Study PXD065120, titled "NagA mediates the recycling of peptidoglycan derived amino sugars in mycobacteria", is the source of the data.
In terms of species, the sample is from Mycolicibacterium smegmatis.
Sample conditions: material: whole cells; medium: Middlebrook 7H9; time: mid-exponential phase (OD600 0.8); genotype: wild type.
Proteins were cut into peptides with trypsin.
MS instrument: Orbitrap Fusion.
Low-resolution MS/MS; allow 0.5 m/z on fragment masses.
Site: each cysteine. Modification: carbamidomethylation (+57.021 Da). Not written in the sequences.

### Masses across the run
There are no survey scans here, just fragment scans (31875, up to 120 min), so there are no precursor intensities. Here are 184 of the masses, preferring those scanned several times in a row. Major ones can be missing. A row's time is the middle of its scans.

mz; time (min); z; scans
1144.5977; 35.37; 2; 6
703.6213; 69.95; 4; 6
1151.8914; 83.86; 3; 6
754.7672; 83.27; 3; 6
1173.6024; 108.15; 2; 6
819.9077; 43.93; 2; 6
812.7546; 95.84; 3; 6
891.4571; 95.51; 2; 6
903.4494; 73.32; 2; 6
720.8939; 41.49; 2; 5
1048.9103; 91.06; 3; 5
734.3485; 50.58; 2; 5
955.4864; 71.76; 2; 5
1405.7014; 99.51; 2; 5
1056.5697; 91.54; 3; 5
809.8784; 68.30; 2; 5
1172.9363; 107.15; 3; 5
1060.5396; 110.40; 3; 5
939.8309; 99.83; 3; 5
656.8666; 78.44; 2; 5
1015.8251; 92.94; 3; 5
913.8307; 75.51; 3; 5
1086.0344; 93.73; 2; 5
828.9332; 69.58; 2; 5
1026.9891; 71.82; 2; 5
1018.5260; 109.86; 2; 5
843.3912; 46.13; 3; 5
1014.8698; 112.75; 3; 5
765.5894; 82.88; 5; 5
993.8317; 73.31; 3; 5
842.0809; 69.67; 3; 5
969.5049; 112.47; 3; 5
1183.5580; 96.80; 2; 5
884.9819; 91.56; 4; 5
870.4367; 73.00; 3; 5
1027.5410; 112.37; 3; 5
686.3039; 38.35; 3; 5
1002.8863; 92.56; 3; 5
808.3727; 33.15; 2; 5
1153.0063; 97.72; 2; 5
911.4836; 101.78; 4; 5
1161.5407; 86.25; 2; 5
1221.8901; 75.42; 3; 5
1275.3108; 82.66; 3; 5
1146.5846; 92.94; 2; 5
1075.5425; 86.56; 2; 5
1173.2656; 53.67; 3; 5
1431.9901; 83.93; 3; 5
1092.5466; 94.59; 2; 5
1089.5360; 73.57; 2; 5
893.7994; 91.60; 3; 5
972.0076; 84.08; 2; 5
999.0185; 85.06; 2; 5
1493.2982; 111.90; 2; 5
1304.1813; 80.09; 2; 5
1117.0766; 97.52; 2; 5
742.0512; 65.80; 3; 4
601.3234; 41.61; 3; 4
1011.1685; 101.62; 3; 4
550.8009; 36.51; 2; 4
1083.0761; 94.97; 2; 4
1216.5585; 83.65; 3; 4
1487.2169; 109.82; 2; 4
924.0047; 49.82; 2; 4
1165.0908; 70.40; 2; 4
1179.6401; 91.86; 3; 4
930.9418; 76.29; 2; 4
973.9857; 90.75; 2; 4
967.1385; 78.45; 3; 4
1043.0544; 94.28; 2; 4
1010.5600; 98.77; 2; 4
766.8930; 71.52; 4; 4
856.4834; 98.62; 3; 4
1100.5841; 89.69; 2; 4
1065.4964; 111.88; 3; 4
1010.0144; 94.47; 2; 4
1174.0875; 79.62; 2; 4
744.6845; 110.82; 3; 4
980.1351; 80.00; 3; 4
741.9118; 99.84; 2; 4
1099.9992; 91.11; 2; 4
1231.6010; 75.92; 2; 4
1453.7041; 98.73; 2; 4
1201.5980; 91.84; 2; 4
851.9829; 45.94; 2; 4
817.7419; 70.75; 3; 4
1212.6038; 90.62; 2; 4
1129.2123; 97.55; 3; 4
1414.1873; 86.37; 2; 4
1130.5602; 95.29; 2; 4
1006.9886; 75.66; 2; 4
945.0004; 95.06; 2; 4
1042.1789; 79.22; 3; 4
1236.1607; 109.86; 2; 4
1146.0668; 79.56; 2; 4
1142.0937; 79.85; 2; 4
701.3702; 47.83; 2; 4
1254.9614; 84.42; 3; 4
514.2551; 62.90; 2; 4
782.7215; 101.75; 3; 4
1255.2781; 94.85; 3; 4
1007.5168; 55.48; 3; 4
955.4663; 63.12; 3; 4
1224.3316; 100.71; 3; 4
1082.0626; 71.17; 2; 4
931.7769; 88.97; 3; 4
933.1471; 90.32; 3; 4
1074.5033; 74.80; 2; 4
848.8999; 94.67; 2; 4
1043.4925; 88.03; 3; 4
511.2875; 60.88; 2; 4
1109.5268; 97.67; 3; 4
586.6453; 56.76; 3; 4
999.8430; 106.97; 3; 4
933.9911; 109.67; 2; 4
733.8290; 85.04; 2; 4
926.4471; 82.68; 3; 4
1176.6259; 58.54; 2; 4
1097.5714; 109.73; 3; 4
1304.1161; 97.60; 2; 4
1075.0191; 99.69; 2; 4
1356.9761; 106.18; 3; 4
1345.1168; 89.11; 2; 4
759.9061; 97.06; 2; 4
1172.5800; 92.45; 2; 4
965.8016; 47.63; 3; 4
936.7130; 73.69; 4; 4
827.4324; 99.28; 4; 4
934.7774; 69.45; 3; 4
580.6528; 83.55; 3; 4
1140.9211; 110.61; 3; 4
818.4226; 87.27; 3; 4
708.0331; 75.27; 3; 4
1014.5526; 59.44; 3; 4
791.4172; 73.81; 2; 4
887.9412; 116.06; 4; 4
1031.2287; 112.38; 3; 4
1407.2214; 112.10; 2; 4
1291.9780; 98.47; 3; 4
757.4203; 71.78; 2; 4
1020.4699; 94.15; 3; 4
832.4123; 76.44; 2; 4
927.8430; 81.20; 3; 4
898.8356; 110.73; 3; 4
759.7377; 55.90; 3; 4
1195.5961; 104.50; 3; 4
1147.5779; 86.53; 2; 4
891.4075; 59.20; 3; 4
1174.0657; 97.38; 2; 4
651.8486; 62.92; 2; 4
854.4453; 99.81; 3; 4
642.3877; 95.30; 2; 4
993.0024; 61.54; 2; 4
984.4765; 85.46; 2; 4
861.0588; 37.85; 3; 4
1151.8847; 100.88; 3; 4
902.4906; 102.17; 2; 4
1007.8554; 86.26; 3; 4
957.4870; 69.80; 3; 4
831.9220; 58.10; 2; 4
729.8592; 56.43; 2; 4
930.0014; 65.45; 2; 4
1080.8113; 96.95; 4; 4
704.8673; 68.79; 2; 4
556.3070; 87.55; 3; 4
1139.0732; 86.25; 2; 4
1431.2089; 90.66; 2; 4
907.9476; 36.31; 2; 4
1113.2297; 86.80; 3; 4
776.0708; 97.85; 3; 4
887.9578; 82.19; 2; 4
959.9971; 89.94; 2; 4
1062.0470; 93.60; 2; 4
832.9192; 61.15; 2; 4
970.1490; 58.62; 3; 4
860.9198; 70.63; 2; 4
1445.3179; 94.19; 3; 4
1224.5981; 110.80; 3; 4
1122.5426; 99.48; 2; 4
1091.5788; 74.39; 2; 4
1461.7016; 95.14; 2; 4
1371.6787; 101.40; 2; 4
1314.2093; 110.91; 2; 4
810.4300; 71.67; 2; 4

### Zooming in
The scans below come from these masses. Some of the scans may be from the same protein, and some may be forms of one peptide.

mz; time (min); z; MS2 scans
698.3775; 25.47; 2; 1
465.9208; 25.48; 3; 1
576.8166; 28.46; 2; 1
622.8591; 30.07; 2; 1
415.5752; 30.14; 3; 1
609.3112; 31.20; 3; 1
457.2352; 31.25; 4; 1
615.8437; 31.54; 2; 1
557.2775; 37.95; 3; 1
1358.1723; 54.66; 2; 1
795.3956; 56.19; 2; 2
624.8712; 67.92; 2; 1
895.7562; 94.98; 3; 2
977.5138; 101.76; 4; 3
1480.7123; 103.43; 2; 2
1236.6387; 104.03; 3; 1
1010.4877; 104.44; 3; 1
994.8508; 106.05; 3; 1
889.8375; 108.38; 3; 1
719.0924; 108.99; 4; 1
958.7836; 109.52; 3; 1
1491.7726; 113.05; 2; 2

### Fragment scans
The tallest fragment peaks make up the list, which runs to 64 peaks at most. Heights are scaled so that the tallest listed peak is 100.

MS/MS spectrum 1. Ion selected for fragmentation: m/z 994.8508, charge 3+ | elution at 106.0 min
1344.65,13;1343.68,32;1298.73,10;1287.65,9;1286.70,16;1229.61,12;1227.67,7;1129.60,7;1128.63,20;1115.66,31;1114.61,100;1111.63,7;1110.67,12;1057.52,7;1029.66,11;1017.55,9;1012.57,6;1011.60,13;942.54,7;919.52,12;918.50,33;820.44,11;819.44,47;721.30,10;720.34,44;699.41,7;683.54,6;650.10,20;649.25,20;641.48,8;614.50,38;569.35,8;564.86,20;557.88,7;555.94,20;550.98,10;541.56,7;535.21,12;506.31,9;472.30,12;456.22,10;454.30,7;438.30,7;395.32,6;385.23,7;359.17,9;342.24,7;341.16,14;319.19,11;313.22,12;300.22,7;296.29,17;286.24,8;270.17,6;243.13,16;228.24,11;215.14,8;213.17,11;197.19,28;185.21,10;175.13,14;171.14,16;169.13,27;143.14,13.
Assignments: y1 = 175.13, y3 = 319.19, y5 = 535.21, y6 = 649.25, y7 = 720.34, y8 = 819.44, y9 = 918.50, y10 = 1017.55, y11 = 1114.61, y11^2 = 557.88, y12 = 1229.61, y13 = 1286.70, y14 = 1343.68, b2 = 171.14, b3 = 228.24, b4 = 341.16, b5 = 456.22, b6 = 569.35, b10 = 942.54, b11 = 1029.66, b12^2 = 564.86, b13 = 1227.67, b13^2 = 614.50, b14 = 1298.73, b5-H2O = 438.30, b11-H2O = 1011.60, b12-H2O = 1110.67, a2 = 143.14, a4 = 313.22, b12 or y23^2 = 1128.63, y7 13C = 721.30, y9 13C = 919.52, b11-H2O 13C = 1012.57, y11 13C = 1115.66, y13 13C = 1287.65, y14 13C = 1344.65
Putative peptide: AVGIDLGTTNSVVAVLEGGDPVVVANSEGSR [0.99]
Source protein: Chaperone protein DnaK (dnaK, A0QQC8)

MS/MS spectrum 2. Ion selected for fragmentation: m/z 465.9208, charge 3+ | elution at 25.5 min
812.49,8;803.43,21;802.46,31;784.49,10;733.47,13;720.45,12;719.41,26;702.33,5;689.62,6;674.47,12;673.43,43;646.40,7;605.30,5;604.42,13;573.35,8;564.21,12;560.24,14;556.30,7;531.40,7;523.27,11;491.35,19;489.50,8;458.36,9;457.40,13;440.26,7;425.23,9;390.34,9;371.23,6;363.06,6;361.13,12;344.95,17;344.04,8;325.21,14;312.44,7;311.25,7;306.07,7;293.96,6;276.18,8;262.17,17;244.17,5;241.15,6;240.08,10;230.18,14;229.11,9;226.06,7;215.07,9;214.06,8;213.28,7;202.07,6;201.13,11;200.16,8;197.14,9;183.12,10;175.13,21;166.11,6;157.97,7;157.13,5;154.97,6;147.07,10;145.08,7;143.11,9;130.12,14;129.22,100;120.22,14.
Assignments: y1 = 147.07, y2 = 262.17, y3 = 390.34, y4 = 491.35, y5 = 604.42, y6 = 719.41, b2 = 276.18, b6 = 564.21, y1-H2O = 129.22, y2-H2O = 244.17, y5 13C = 605.30, y6 13C = 720.45
Putative peptide: FKGSSGIDLTKDK [0.99]
Source protein: Chaperone protein DnaK (dnaK, A0QQC8)

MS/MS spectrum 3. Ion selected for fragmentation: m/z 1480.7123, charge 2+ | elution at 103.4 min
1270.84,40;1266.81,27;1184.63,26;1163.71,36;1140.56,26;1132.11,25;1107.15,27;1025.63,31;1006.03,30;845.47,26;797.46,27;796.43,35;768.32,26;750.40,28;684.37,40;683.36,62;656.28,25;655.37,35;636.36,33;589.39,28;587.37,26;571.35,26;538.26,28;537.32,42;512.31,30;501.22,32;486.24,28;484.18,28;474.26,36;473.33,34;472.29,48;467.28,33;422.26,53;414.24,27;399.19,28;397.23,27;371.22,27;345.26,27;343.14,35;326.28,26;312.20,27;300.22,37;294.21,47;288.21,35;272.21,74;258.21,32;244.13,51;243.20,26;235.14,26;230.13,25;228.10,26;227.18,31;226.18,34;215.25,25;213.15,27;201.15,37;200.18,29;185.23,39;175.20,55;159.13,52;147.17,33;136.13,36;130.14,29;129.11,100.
Assignments: y1 = 147.17, y2 = 294.21, y3 = 422.26, y4 = 537.32, y5 = 636.36, b7 = 683.36, b8 = 796.43, b12 = 1140.56, y1-H2O = 129.11, b5-H2O = 414.24, a8 = 768.32, Imm-W = 159.13
Putative peptide: ATSGDNHLGGDDWDDRIVTWLVDKFK [0.90]
Source protein: Chaperone protein DnaK (dnaK, A0QQC8)

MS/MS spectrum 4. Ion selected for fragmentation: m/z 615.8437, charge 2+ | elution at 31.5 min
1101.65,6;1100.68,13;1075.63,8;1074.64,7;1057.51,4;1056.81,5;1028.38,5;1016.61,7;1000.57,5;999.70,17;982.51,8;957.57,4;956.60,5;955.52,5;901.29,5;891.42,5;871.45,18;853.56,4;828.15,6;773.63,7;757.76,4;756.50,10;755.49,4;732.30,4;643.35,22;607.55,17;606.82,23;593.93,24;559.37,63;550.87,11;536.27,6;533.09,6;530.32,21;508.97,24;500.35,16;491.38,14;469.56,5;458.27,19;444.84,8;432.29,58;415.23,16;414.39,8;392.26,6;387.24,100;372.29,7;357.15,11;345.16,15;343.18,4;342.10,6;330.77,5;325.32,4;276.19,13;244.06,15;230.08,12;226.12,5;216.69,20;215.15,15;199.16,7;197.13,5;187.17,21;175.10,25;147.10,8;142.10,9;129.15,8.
Assignments: y1 = 175.10, y2 = 276.19, y3 = 432.29, y5^2 = 330.77, y6 = 773.63, y6^2 = 387.24, y7^2 = 444.84, y8 = 1016.61, y8^2 = 508.97, y9^2 = 559.37, b2 = 215.15, b3 = 343.18, b4 = 458.27, b8 = 955.52, y3-NH3 = 415.23, y4-NH3 = 530.32, y5-NH3 = 643.35, y6-H2O = 755.49, y6-NH3 = 756.50, y7-NH3 = 871.45, y9-NH3 = 1100.68, b2-H2O = 197.13, b3-H2O = 325.32, a2 = 187.17, parent-H2O^2 = 606.82, y9-NH3 13C = 1101.65
Putative peptide: ITQDLLDRTR [0.99]
Source protein: Chaperone protein DnaK (dnaK, A0QQC8)

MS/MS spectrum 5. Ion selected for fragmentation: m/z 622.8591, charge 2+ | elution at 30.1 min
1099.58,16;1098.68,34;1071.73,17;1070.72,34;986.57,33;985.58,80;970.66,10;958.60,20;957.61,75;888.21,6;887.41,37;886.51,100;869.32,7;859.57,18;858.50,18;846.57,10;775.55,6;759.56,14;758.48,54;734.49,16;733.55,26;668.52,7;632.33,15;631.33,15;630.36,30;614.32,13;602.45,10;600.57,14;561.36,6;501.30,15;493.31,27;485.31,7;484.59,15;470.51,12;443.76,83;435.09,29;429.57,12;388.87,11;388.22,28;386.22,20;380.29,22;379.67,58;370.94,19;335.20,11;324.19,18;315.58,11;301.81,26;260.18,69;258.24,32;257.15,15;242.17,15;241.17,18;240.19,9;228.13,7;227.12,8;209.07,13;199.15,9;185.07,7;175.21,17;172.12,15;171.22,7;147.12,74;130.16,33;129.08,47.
Assignments: y1 = 147.12, y2 = 260.18, y7 = 859.57, b2 = 258.24, b3 = 386.22, b5 = 630.36, b6 = 758.48, b6^2 = 379.67, b7 = 886.51, b7^2 = 443.76, b8 = 985.58, b8^2 = 493.31, b9 = 1098.68, y1-H2O = 129.08, b2-H2O = 240.19, b2-NH3 = 241.17, a7 = 858.50, b5 13C = 631.33, b6 13C = 759.56, b7 13C = 887.41, b8 13C = 986.57, b9 13C = 1099.58
Putative peptide: TRQPFQQVIK [0.99]
Source protein: Chaperone protein DnaK (dnaK, A0QQC8)

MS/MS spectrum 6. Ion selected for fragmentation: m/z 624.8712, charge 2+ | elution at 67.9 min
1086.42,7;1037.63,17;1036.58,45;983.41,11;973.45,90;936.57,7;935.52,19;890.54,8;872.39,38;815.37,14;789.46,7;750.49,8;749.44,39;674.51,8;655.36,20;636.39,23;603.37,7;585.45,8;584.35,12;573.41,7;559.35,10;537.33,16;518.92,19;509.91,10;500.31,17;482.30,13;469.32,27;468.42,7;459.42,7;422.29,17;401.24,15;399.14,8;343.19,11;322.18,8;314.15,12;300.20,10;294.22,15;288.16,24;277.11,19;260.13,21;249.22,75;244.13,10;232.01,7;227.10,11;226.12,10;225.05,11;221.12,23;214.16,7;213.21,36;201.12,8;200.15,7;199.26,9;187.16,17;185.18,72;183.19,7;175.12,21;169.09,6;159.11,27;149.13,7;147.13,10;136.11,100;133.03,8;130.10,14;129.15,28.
Relative to scan 3, this peptide measures about 1711.68 Da lighter. Recurring here: scan 3's y1, y2, y3, y4 and y5.
Assignments: y1 = 147.13, y2 = 294.22, y3 = 422.29, y4 = 537.33, y5 = 636.39, y6 = 749.44, y7 = 935.52, y7^2 = 468.42, y8 = 1036.58, y8^2 = 518.92, b2 = 213.21, b3 = 314.15, b4 = 500.31, y1-H2O = 129.15, y2-NH3 = 277.11, y7-H2O^2 = 459.42, b4-H2O = 482.30, a2 = 185.18, Imm-W = 159.11, y6 13C = 750.49, y7 13C = 936.57, y8 13C = 1037.63
Putative peptide: IVTWLVDKFK [0.99]
Source protein: Chaperone protein DnaK (dnaK, A0QQC8)

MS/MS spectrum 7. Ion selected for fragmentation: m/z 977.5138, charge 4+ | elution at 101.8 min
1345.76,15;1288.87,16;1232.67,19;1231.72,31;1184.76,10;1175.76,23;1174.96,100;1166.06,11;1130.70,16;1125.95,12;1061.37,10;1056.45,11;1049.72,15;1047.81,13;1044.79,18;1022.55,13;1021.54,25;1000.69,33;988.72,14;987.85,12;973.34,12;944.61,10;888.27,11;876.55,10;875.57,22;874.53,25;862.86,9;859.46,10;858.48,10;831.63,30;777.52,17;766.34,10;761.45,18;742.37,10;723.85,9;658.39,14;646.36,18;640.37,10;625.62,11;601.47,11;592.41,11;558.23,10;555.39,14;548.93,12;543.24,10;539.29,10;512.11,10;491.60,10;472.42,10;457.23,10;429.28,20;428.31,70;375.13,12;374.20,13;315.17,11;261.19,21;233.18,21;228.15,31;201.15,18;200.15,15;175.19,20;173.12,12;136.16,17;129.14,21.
Assignments: y1 = 175.19, y5 = 646.36, y6 = 761.45, y7 = 874.53, y8 = 1021.54, y10 = 1231.72, y11 = 1345.76, y18^2 = 1044.79, y20^2 = 1174.96, y22^3 = 859.46, b2 = 200.15, b5 = 555.39, b9 = 944.61, b14^2 = 723.85, parent-H2O^4 = 973.34, Imm-Y = 136.16, y8 13C = 1022.55, y10 13C = 1232.67
Putative peptide: AKIELSSSQSTSINLPYITVDADKNPLFLDEQLTR [0.99]
Source protein: Chaperone protein DnaK (dnaK, A0QQC8)

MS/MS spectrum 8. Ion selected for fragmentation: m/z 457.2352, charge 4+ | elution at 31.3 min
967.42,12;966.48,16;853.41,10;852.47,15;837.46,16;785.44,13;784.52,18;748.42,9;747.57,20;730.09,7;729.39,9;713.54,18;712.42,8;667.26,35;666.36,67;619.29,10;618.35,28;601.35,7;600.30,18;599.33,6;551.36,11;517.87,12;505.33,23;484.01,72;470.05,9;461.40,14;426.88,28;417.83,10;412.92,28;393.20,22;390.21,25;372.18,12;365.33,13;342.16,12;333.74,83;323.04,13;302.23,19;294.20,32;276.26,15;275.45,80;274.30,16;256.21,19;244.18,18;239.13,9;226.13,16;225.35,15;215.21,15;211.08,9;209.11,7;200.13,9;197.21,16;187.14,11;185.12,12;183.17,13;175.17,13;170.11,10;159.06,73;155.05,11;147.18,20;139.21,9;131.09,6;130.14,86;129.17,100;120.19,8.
Assignments: y1 = 147.18, y3 = 390.21, y4 = 505.33, y5 = 618.35, b2 = 294.20, b3 = 393.20, b3^2 = 197.21, b5 = 551.36, b6 = 666.36, b6^2 = 333.74, b7 = 852.47, b7^2 = 426.88, b8 = 966.48, b8^2 = 484.01, y6-H2O = 729.39, b7-H2O^2 = 417.83, a1 or y1-H2O = 129.17, Imm-W = 159.06, y5 13C = 619.29, b6 13C = 667.26, b7 13C = 853.41, b8 13C = 967.42
Putative peptide: RHVGTDWNIEIDDKK [0.99]
Source protein: Chaperone protein DnaK (dnaK, A0QQC8)

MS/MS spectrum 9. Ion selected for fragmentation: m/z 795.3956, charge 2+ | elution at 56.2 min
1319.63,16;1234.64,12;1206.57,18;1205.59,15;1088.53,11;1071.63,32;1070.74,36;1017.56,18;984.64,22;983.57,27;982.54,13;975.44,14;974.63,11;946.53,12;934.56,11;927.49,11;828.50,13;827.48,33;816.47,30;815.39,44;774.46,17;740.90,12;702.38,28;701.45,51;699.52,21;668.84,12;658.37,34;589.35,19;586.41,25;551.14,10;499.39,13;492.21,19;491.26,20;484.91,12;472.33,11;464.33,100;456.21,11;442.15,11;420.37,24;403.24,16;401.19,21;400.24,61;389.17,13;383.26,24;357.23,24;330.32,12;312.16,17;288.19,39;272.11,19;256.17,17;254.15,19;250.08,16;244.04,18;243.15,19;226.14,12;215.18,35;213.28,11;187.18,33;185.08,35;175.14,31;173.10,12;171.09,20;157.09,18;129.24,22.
Assignments: y1 = 175.14, y2 = 288.19, y3 = 403.24, y5 = 589.35, y7 = 815.39, y8 = 946.53, y9 = 1017.56, y11 = 1205.59, b2 = 171.09, b3 = 272.11, b5 = 472.33, y1-H2O = 157.09, b3-H2O = 254.15, b10-H2O = 983.57, a4 = 357.23, y7 13C = 816.47
Putative peptide: VATLSTAMPEGEDLR [0.99]
Source protein: Precorrin-4 C11-methyltransferase (cobM, A0QZ30)

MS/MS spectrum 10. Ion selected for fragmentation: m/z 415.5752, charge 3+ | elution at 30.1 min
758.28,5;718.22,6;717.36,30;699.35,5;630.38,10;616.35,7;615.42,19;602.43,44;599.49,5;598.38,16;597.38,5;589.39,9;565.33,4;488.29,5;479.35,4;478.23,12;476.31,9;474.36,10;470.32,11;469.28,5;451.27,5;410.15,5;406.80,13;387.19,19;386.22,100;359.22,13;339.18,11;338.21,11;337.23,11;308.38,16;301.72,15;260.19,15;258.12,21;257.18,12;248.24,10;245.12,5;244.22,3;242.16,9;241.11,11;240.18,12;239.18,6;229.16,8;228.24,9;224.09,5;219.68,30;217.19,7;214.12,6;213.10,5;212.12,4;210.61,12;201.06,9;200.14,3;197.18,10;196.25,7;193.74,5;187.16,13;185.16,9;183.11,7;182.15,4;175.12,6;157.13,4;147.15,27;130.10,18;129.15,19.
The same neutral mass as scan 5, in a different charge state and at about the same time. The peaks in common include scan 5's b2, b3, b5, y1 and y2.
Assignments: y1 = 147.15, y2 = 260.19, y3 = 359.22, y4^2 = 244.22, y5 = 615.42, y5^2 = 308.38, b2 = 258.12, b3 = 386.22, b3^2 = 193.74, b5 = 630.38, y1-H2O = 129.15, y4-H2O = 469.28, y4-NH3 = 470.32, y5-NH3 = 598.38, b2-H2O = 240.18, b3 13C = 387.19, y5-NH3 13C = 599.49, y5 13C = 616.35
Putative peptide: TRQPFQQVIK [0.99]
Source protein: Chaperone protein DnaK (dnaK, A0QQC8)

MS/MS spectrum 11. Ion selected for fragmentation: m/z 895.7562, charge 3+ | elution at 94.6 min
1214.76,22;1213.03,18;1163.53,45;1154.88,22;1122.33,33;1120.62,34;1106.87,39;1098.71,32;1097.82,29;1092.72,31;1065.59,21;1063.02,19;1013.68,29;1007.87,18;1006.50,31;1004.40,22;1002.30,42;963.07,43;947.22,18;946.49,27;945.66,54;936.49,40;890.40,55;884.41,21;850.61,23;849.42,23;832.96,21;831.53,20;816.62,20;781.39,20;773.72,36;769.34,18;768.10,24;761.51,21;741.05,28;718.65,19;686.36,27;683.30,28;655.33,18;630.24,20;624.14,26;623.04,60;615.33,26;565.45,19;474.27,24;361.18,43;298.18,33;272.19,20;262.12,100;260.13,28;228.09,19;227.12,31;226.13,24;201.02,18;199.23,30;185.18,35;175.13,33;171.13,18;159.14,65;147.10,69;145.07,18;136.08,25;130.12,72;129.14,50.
Compared with scan 3, this peptide measures about 275.16 Da lighter. The peaks in common include scan 3's b7 and y1. Shifted by that mass: scan 3's y4 to 262.12 (y2 here), y5 to 361.18 (y3 here).
Assignments: y1 = 147.10, y2 = 262.12, y3 = 361.18, y4 = 474.27, y6 = 761.51, y9^2 = 565.45, y10^2 = 623.04, y12^2 = 773.72, y16^2 = 945.66, y17^2 = 1002.30, b3 = 260.13, b7 = 683.30, b18^2 = 963.07, b19^2 = 1013.68, b20^2 = 1106.87, b21^2 = 1163.53, b22^2 = 1213.03, y1-H2O = 129.14, b19-H2O^2 = 1004.40, a2 = 145.07, Imm-W = 159.14
Putative peptide: ATSGDNHLGGDDWDDRIVTWLVDK [0.99]
Source protein: Chaperone protein DnaK (dnaK, A0QQC8)

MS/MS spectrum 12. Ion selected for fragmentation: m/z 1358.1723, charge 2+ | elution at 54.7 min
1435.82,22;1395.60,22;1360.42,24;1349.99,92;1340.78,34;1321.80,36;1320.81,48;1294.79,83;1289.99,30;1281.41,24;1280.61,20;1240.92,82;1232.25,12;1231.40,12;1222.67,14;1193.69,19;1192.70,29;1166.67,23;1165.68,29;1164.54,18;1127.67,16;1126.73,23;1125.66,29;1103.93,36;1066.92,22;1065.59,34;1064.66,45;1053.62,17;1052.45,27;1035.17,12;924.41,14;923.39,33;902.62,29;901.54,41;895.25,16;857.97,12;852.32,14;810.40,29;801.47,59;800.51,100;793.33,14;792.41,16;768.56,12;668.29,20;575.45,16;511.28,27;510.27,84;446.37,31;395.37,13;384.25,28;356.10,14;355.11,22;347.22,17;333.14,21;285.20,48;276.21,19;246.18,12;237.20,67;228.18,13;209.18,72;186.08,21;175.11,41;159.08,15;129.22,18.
Assignments: y1 = 175.11, y2 = 246.18, y3 = 333.14, y4 = 446.37, y5 = 575.45, y7 = 800.51, y8 = 901.54, y9 = 1064.66, y10 = 1192.70, y11 = 1320.81, y12 = 1435.82, y18^2 = 1103.93, y22^2 = 1289.99, b2 = 237.20, b4 = 395.37, b5 = 510.27, b7 = 810.40, b8 = 923.39, b9 = 1052.45, b10 = 1165.68, b11 = 1280.61, b12 = 1395.60, y2-H2O = 228.18, b3-H2O = 276.21, b7-H2O = 792.41, a2 = 209.18, a6 = 668.29, Imm-W = 159.08, b5 13C = 511.28, y7 13C = 801.47, y8 13C = 902.62, b8 13C = 924.41, b9 13C = 1053.62, y9 13C = 1065.59, b10 13C = 1166.67, y10 13C = 1193.69, y11 13C = 1321.80
Putative peptide: HVGTDWNIEIDDKKYTPQEISAR [0.99]
Source protein: Chaperone protein DnaK (dnaK, A0QQC8)

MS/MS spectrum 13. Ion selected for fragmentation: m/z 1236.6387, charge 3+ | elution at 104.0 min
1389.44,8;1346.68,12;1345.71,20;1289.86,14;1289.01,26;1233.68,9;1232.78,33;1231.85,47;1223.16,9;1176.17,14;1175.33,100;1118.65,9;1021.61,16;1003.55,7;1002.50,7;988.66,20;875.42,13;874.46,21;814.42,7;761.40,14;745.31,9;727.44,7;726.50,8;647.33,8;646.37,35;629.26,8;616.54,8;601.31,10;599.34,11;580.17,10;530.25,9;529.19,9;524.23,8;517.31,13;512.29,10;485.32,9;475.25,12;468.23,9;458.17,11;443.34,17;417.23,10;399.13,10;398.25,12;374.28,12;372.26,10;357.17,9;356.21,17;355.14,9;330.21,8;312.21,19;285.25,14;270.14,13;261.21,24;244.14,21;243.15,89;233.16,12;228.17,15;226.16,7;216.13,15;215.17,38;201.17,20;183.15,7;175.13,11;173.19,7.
Relative to scan 7, the neutral mass is about 199.13 Da lighter. The peaks in common include scan 7's y1, y5, y6, y7, y8 and y11. Shifted by that mass: that scan's b5 to 356.21 (b3 here), b9 to 745.31 (b7 here).
Assignments: y1 = 175.13, y4 = 517.31, y5 = 646.37, y6 = 761.40, y7 = 874.46, y8 = 1021.61, y10^2 = 616.54, y11 = 1345.71, b2 = 243.15, b3 = 356.21, b4 = 443.34, b5 = 530.25, b7 = 745.31, y3-NH3 = 372.26, y5-NH3 = 629.26, b2-NH3 = 226.16, b5-H2O = 512.29, b6-H2O = 599.34, b8-H2O = 814.42, b10-H2O = 1002.50, a2 = 215.17, y5 13C = 647.33, y7 13C = 875.42, y11 13C = 1346.68
Putative peptide: IELSSSQSTSINLPYITVDADKNPLFLDEQLTR [0.90]
Source protein: Chaperone protein DnaK (dnaK, A0QQC8)

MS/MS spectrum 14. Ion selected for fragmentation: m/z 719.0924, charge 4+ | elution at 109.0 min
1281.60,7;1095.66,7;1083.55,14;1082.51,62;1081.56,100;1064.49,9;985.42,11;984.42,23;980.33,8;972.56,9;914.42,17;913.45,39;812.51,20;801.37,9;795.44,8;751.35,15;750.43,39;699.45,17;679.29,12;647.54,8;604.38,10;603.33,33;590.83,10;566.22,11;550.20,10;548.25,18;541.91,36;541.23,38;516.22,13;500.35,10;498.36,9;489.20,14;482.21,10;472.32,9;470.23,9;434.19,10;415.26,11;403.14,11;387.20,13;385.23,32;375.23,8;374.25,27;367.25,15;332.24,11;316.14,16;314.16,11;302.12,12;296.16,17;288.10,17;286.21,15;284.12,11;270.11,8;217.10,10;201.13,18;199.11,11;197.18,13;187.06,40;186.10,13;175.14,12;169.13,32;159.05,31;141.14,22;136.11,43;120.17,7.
Assignments: y1 = 175.14, y3 = 374.25, y4 = 489.20, y5 = 603.33, y6 = 750.43, y7 = 913.45, y8 = 984.42, y9 = 1081.56, y9^2 = 541.23, y10^2 = 590.83, y11 = 1281.60, b2 = 187.06, b3 = 316.14, b4 = 403.14, b5 = 566.22, b6 = 679.29, b9 = 980.33, y2-NH3 = 286.21, y9-NH3 = 1064.49, b2-H2O = 169.13, b4-H2O = 385.23, b5-H2O = 548.25, a2 = 159.05, a3 = 288.10, Imm-F = 120.17, Imm-Y = 136.11, y5 13C = 604.38, y6 13C = 751.35, y7 13C = 914.42, y8 13C = 985.42, y9 13C = 1082.51
Putative peptide: DAESYLGEDITDAVITVPAYFNDAQR [0.99]
Source protein: Chaperone protein DnaK (dnaK, A0QQC8)

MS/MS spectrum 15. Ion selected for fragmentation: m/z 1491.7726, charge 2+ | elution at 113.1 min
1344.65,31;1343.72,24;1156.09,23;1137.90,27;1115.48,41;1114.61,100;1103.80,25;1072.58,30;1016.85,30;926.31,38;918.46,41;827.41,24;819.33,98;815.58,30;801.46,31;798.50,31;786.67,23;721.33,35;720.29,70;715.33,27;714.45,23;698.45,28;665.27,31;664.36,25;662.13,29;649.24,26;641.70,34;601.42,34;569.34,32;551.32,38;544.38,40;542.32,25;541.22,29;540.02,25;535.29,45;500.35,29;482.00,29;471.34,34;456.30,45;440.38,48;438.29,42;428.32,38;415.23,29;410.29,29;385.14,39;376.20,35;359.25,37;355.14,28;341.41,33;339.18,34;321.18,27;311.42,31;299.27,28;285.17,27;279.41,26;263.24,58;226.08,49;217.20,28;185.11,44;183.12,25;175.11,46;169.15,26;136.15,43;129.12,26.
The same neutral mass as scan 1, at another charge, but 7 min later. Shared peaks include that scan's y1, y5, y6, y7, y8, y9, y11 and y14.
Assignments: y1 = 175.11, y5 = 535.29, y6 = 649.24, y7 = 720.29, y8 = 819.33, y9 = 918.46, y11 = 1114.61, y14 = 1343.72, b5 = 456.30, b6 = 569.34, b5-H2O = 438.29, b6-H2O = 551.32, y7 13C = 721.33, y11 13C = 1115.48
Putative peptide: AVGIDLGTTNSVVAVLEGGDPVVVANSEGSR [0.90]
Source protein: Chaperone protein DnaK (dnaK, A0QQC8)

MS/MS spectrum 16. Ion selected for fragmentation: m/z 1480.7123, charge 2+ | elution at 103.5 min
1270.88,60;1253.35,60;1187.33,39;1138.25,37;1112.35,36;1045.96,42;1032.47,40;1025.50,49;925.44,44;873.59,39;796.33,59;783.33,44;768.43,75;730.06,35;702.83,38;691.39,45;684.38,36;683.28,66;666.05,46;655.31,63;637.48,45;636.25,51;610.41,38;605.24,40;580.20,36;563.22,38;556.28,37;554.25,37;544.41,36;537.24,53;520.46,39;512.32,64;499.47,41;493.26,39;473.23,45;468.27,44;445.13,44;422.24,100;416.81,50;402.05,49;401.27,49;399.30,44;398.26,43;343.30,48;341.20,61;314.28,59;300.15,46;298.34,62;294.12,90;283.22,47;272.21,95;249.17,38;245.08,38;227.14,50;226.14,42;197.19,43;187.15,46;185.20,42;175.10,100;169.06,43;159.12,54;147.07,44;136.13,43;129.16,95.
The same precursor as scan 3 and at about the same time. The peaks in common include that scan's b7, b8, y1, y2, y3, y4 and y5.
Assignments: y1 = 147.07, y2 = 294.12, y3 = 422.24, y4 = 537.24, y5 = 636.25, b7 = 683.28, b8 = 796.33, b11 = 1025.50, Imm-W = 159.12, b7 13C = 684.38
Putative peptide: ATSGDNHLGGDDWDDRIVTWLVDKFK [0.90]
Source protein: Chaperone protein DnaK (dnaK, A0QQC8)

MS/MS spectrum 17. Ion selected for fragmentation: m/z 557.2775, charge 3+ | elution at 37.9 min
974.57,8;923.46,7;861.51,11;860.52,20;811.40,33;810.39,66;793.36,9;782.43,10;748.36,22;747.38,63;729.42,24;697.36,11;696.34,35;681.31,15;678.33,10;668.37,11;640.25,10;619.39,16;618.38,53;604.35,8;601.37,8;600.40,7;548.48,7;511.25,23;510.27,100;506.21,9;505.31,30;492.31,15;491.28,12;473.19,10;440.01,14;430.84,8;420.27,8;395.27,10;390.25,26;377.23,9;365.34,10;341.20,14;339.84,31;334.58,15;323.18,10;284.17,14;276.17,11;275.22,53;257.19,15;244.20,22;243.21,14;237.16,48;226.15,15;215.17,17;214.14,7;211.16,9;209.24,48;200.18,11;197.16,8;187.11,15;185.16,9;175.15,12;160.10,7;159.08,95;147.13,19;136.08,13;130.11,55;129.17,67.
Against scan 8, this peptide measures about 156.10 Da lighter. Recurring here: scan 8's y1, y3, y4 and y5. Moved by the same mass: scan 8's b3 to 237.16 (b2 here), b5 to 395.27 (b4 here), b6 to 510.27 (b5 here), b7 to 696.34 (b6 here), b8 to 810.39 (b7 here).
Assignments: y1 = 147.13, y2 = 275.22, y3 = 390.25, y4 = 505.31, y5 = 618.38, y6 = 747.38, y7 = 860.52, y7^2 = 430.84, y8 = 974.57, b2 = 237.16, b4 = 395.27, b5 = 510.27, b6 = 696.34, b7 = 810.39, b8 = 923.46, y1-H2O = 129.17, y2-H2O = 257.19, y5-H2O = 600.40, y5-NH3 = 601.37, y6-H2O = 729.42, b4-H2O = 377.23, b5-H2O = 492.31, b6-H2O = 678.33, a2 = 209.24, a6 = 668.37, Imm-W = 159.08, y4 13C = 506.21, b5 13C = 511.25, y5 13C = 619.39, b6 13C = 697.36, y6 13C = 748.36, b7 13C = 811.40, y7 13C = 861.51
Putative peptide: HVGTDWNIEIDDKK [0.99]
Source protein: Chaperone protein DnaK (dnaK, A0QQC8)

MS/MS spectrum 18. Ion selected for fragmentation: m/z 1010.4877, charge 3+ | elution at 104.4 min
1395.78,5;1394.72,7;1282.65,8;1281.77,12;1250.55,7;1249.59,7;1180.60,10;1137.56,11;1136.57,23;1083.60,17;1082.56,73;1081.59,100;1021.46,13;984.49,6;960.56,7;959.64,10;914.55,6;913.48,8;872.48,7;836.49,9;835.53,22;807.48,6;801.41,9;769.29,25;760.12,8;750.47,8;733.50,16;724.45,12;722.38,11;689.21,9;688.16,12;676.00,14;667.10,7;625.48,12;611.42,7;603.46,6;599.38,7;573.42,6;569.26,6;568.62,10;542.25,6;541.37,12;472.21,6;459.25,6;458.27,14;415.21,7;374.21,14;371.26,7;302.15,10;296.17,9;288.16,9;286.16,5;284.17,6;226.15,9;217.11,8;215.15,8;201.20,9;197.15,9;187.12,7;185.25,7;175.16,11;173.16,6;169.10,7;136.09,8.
Against scan 14, this peptide measures about 156.10 Da heavier. Recurring here: scan 14's y1, y3, y5, y6, y7, y8, y9 and y11. Shifted by that mass: scan 14's b5 to 722.38 (b6 here), b6 to 835.53 (b7 here), b9 to 1136.57 (b10 here).
Assignments: y1 = 175.16, y3 = 374.21, y5 = 603.46, y5^2 = 302.15, y6 = 750.47, y7 = 913.48, y8 = 984.49, y9 = 1081.59, y10 = 1180.60, y11 = 1281.77, y12 = 1394.72, b6 = 722.38, b7 = 835.53, b9 = 1021.46, b10 = 1136.57, b11 = 1249.59, b11^2 = 625.48, b12^2 = 676.00, b13^2 = 733.50, b14^2 = 769.29, y2-NH3 = 286.16, b13-H2O^2 = 724.45, b14-H2O^2 = 760.12, a7 = 807.48, y9^2 or b5-H2O = 541.37, Imm-Y = 136.09, b7 13C = 836.49, y7 13C = 914.55, y9 13C = 1082.56, b10 13C = 1137.56, b11 13C = 1250.55, y11 13C = 1282.65, y12 13C = 1395.78
Putative peptide: RDAESYLGEDITDAVITVPAYFNDAQR [0.99]
Source protein: Chaperone protein DnaK (dnaK, A0QQC8)

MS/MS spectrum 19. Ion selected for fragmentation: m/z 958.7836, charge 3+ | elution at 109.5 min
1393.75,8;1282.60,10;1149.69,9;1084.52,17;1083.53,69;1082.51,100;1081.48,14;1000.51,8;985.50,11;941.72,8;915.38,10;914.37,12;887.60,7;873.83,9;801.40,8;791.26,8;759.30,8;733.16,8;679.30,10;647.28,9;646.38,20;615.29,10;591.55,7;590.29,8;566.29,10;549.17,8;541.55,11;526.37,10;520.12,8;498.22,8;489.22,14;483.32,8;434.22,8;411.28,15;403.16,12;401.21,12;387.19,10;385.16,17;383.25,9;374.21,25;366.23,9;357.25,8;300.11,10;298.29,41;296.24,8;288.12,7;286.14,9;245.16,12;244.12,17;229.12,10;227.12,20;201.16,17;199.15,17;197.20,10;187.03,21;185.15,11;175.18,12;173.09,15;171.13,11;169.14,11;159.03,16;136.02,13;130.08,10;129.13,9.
Compared with scan 14, the neutral mass is about 0.99 Da heavier. Recurring here: that scan's b2, b4, b5, b6, y1, y3 and y4.
Assignments: y1 = 175.18, y3 = 374.21, y4 = 489.22, y7 = 914.37, y8 = 985.50, y9 = 1082.51, y10^2 = 591.55, y11 = 1282.60, b2 = 187.03, b4 = 403.16, b5 = 566.29, b6 = 679.30, y2-NH3 = 286.14, y3-NH3 = 357.25, b2-H2O = 169.14, b4-H2O = 385.16, b5-NH3 = 549.17, a2 = 159.03, a3 = 288.12, Imm-Y = 136.02, y9 13C = 1083.53
Putative peptide: DAESYLGEDITDAVITVPAYFN(+0.98)DAQR [0.85]; alternatively other [0.15]
Source protein: Chaperone protein DnaK (dnaK, A0QQC8)

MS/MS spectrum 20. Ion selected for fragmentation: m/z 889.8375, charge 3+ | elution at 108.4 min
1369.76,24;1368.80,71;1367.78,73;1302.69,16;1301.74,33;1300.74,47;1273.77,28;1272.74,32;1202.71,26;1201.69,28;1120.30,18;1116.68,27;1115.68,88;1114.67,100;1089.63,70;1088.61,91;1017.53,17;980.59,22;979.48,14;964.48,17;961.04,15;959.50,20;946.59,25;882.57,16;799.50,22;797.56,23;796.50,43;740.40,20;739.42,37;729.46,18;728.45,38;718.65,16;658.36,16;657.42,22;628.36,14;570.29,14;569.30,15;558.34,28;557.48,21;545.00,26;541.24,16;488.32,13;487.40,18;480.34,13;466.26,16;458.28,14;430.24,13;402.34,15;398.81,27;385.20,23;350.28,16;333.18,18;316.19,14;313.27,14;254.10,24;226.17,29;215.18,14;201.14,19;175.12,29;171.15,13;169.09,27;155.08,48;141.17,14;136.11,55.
Assignments: y1 = 175.12, y5 = 487.40, y6 = 558.34, y7 = 657.42, y8 = 728.45, y9 = 799.50, y10 = 946.59, y11 = 1017.53, y12 = 1114.67, y15 = 1367.78, b3 = 385.20, b5 = 569.30, b7 = 739.42, b8 = 796.50, b8^2 = 398.81, b9 = 959.50, b9^2 = 480.34, b10 = 1088.61, b10^2 = 545.00, b11 = 1201.69, b12 = 1300.74, y2-NH3 = 215.18, a12 = 1272.74, Imm-Y = 136.11, y8 13C = 729.46, b7 13C = 740.40, b8 13C = 797.56, b10 13C = 1089.63, y12 13C = 1115.68, b11 13C = 1202.71, b12 13C = 1301.74, y15 13C = 1368.80
Putative peptide: RLDALGIGYEIVPGVPAFAAVAAALGR [0.99]
Source protein: Precorrin-4 C11-methyltransferase (cobM, A0QZ30)

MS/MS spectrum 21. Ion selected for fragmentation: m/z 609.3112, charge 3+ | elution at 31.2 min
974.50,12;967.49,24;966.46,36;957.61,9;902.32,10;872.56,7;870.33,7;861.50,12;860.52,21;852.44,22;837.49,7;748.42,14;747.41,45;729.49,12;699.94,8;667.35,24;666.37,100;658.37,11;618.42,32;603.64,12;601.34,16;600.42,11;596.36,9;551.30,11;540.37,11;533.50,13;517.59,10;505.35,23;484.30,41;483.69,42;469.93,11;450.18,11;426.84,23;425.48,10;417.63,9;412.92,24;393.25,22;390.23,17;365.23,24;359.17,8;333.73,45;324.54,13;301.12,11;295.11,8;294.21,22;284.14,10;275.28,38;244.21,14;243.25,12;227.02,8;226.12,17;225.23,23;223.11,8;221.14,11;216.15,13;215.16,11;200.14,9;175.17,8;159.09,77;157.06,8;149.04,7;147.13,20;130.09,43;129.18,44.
Same neutral mass as scan 8, at another charge and at about the same time. Shared peaks include scan 8's b7, b7^2, b8, b8^2, y1, y3, y4 and y5.
Assignments: y1 = 147.13, y2 = 275.28, y3 = 390.23, y4 = 505.35, y5 = 618.42, y6 = 747.41, y7 = 860.52, y8 = 974.50, b2 = 294.21, b3 = 393.25, b5 = 551.30, b6 = 666.37, b6^2 = 333.73, b7 = 852.44, b7^2 = 426.84, b8 = 966.46, b8^2 = 483.69, b9^2 = 540.37, y5-NH3 = 601.34, a3 = 365.23, a1 or y1-H2O = 129.18, parent-H2O^3 = 603.64, Imm-W = 159.09, b6 13C = 667.35, y6 13C = 748.42, y7 13C = 861.50, b8 13C = 967.49
Putative peptide: RHVGTDWNIEIDDKK [0.99]
Source protein: Chaperone protein DnaK (dnaK, A0QQC8)

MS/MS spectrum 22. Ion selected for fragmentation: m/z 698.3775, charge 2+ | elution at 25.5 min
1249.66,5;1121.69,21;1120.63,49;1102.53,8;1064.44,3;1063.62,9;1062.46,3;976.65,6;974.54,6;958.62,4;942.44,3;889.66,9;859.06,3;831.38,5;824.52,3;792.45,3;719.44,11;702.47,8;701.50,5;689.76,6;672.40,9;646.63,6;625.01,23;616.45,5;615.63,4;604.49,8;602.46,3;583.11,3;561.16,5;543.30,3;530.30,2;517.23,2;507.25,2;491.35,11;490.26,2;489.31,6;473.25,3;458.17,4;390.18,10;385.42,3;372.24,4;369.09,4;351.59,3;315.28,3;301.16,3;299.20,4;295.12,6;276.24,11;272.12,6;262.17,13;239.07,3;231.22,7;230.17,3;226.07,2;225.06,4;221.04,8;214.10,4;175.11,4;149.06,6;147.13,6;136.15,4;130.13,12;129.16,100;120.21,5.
The same neutral mass as scan 2, in a different charge state and at about the same time. The peaks in common include scan 2's b2, y1, y2, y3, y4, y5 and y6.
Assignments: y1 = 147.13, y2 = 262.17, y3 = 390.18, y4 = 491.35, y5 = 604.49, y6 = 719.44, y8 = 889.66, y9 = 976.65, y10 = 1063.62, y11 = 1120.63, y12^2 = 625.01, b2 = 276.24, b5 = 507.25, b8 = 792.45, b12 = 1249.66, y1-H2O = 129.16, y3-H2O = 372.24, y4-H2O = 473.25, y6-H2O = 701.50, y6-NH3 = 702.47, y9-H2O = 958.62, y11-H2O = 1102.53, b3-H2O = 315.28, b5-H2O = 489.31, y10 13C = 1064.44, y11 13C = 1121.69
Putative peptide: FKGSSGIDLTKDK [0.99]
Source protein: Chaperone protein DnaK (dnaK, A0QQC8)

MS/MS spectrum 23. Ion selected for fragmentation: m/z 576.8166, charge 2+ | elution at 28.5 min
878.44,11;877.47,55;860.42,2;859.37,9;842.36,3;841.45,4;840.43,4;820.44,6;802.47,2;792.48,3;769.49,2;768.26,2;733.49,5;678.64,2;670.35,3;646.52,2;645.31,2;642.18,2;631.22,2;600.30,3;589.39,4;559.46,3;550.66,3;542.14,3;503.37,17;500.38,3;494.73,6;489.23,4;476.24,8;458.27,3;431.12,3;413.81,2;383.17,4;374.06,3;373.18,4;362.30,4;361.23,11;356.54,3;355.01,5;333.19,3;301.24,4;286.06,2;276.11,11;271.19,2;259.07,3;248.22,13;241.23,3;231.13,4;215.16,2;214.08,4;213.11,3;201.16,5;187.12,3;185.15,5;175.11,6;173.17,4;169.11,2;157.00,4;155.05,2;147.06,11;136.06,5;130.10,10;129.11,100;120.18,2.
Relative to scan 22, this peptide measures about 243.12 Da lighter. Shared peaks include that scan's b2, b8 and y1. Moved by the same mass: scan 22's y5 to 361.23 (y3 here), y6 to 476.24 (y4 here), y9 to 733.49 (y7 here), y10 to 820.44 (y8 here), y11 to 877.47 (y9 here).
Assignments: y1 = 147.06, y3 = 361.23, y4 = 476.24, y5 = 589.39, y7 = 733.49, y8 = 820.44, y9 = 877.47, y10^2 = 503.37, b2 = 276.11, b3 = 333.19, b8 = 792.48, y1-H2O = 129.11, y2-NH3 = 231.13, y4-H2O = 458.27, y8-H2O = 802.47, y9-H2O = 859.37, b2-NH3 = 259.07, b5-H2O = 489.23, y2 or a2 = 248.22, y9 13C = 878.44
Putative peptide: FKGSSGIDLTK [0.99]
Source protein: Chaperone protein DnaK (dnaK, A0QQC8)

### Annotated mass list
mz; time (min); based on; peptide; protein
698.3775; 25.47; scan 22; FKGSSGIDLTKDK; dnaK
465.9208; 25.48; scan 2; FKGSSGIDLTKDK; dnaK
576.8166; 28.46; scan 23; FKGSSGIDLTK; dnaK
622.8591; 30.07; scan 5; TRQPFQQVIK; dnaK
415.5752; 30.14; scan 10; TRQPFQQVIK; dnaK
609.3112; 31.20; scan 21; RHVGTDWNIEIDDKK; dnaK
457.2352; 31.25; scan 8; RHVGTDWNIEIDDKK; dnaK
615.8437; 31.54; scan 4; ITQDLLDRTR; dnaK
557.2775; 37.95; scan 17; HVGTDWNIEIDDKK; dnaK
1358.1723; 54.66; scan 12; HVGTDWNIEIDDKKYTPQEISAR; dnaK
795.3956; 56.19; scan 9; VATLSTAMPEGEDLR; cobM
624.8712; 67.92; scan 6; IVTWLVDKFK; dnaK
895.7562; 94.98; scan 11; ATSGDNHLGGDDWDDRIVTWLVDK; dnaK
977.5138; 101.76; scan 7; AKIELSSSQSTSINLPYITVDADKNPLFLDEQLTR; dnaK
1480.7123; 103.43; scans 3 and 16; ATSGDNHLGGDDWDDRIVTWLVDKFK; dnaK
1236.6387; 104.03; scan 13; IELSSSQSTSINLPYITVDADKNPLFLDEQLTR; dnaK
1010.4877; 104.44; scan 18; RDAESYLGEDITDAVITVPAYFNDAQR; dnaK
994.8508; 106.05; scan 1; AVGIDLGTTNSVVAVLEGGDPVVVANSEGSR; dnaK
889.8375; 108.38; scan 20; RLDALGIGYEIVPGVPAFAAVAAALGR; cobM
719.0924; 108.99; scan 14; DAESYLGEDITDAVITVPAYFNDAQR; dnaK
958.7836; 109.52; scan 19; DAESYLGEDITDAVITVPAYFN(+0.98)DAQR; dnaK
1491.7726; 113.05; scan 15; AVGIDLGTTNSVVAVLEGGDPVVVANSEGSR; dnaK

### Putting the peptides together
- Scans 1, 2, 3, 4, 5, 6, 7, 8, 10, 11, 12, 13, 14, 15, 16, 17, 18, 19, 21, 22 and 23: 15 peptides of Chaperone protein DnaK (dnaK, A0QQC8). These scans cover residues 4-34, 71-94, 101-127, 192-228, 241-275 and 281-298 of its 622 residues.
- Scans 9 and 20: 2 peptides of Precorrin-4 C11-methyltransferase (cobM, A0QZ30). These scans cover residues 96-122 and 138-152 of its 251 residues.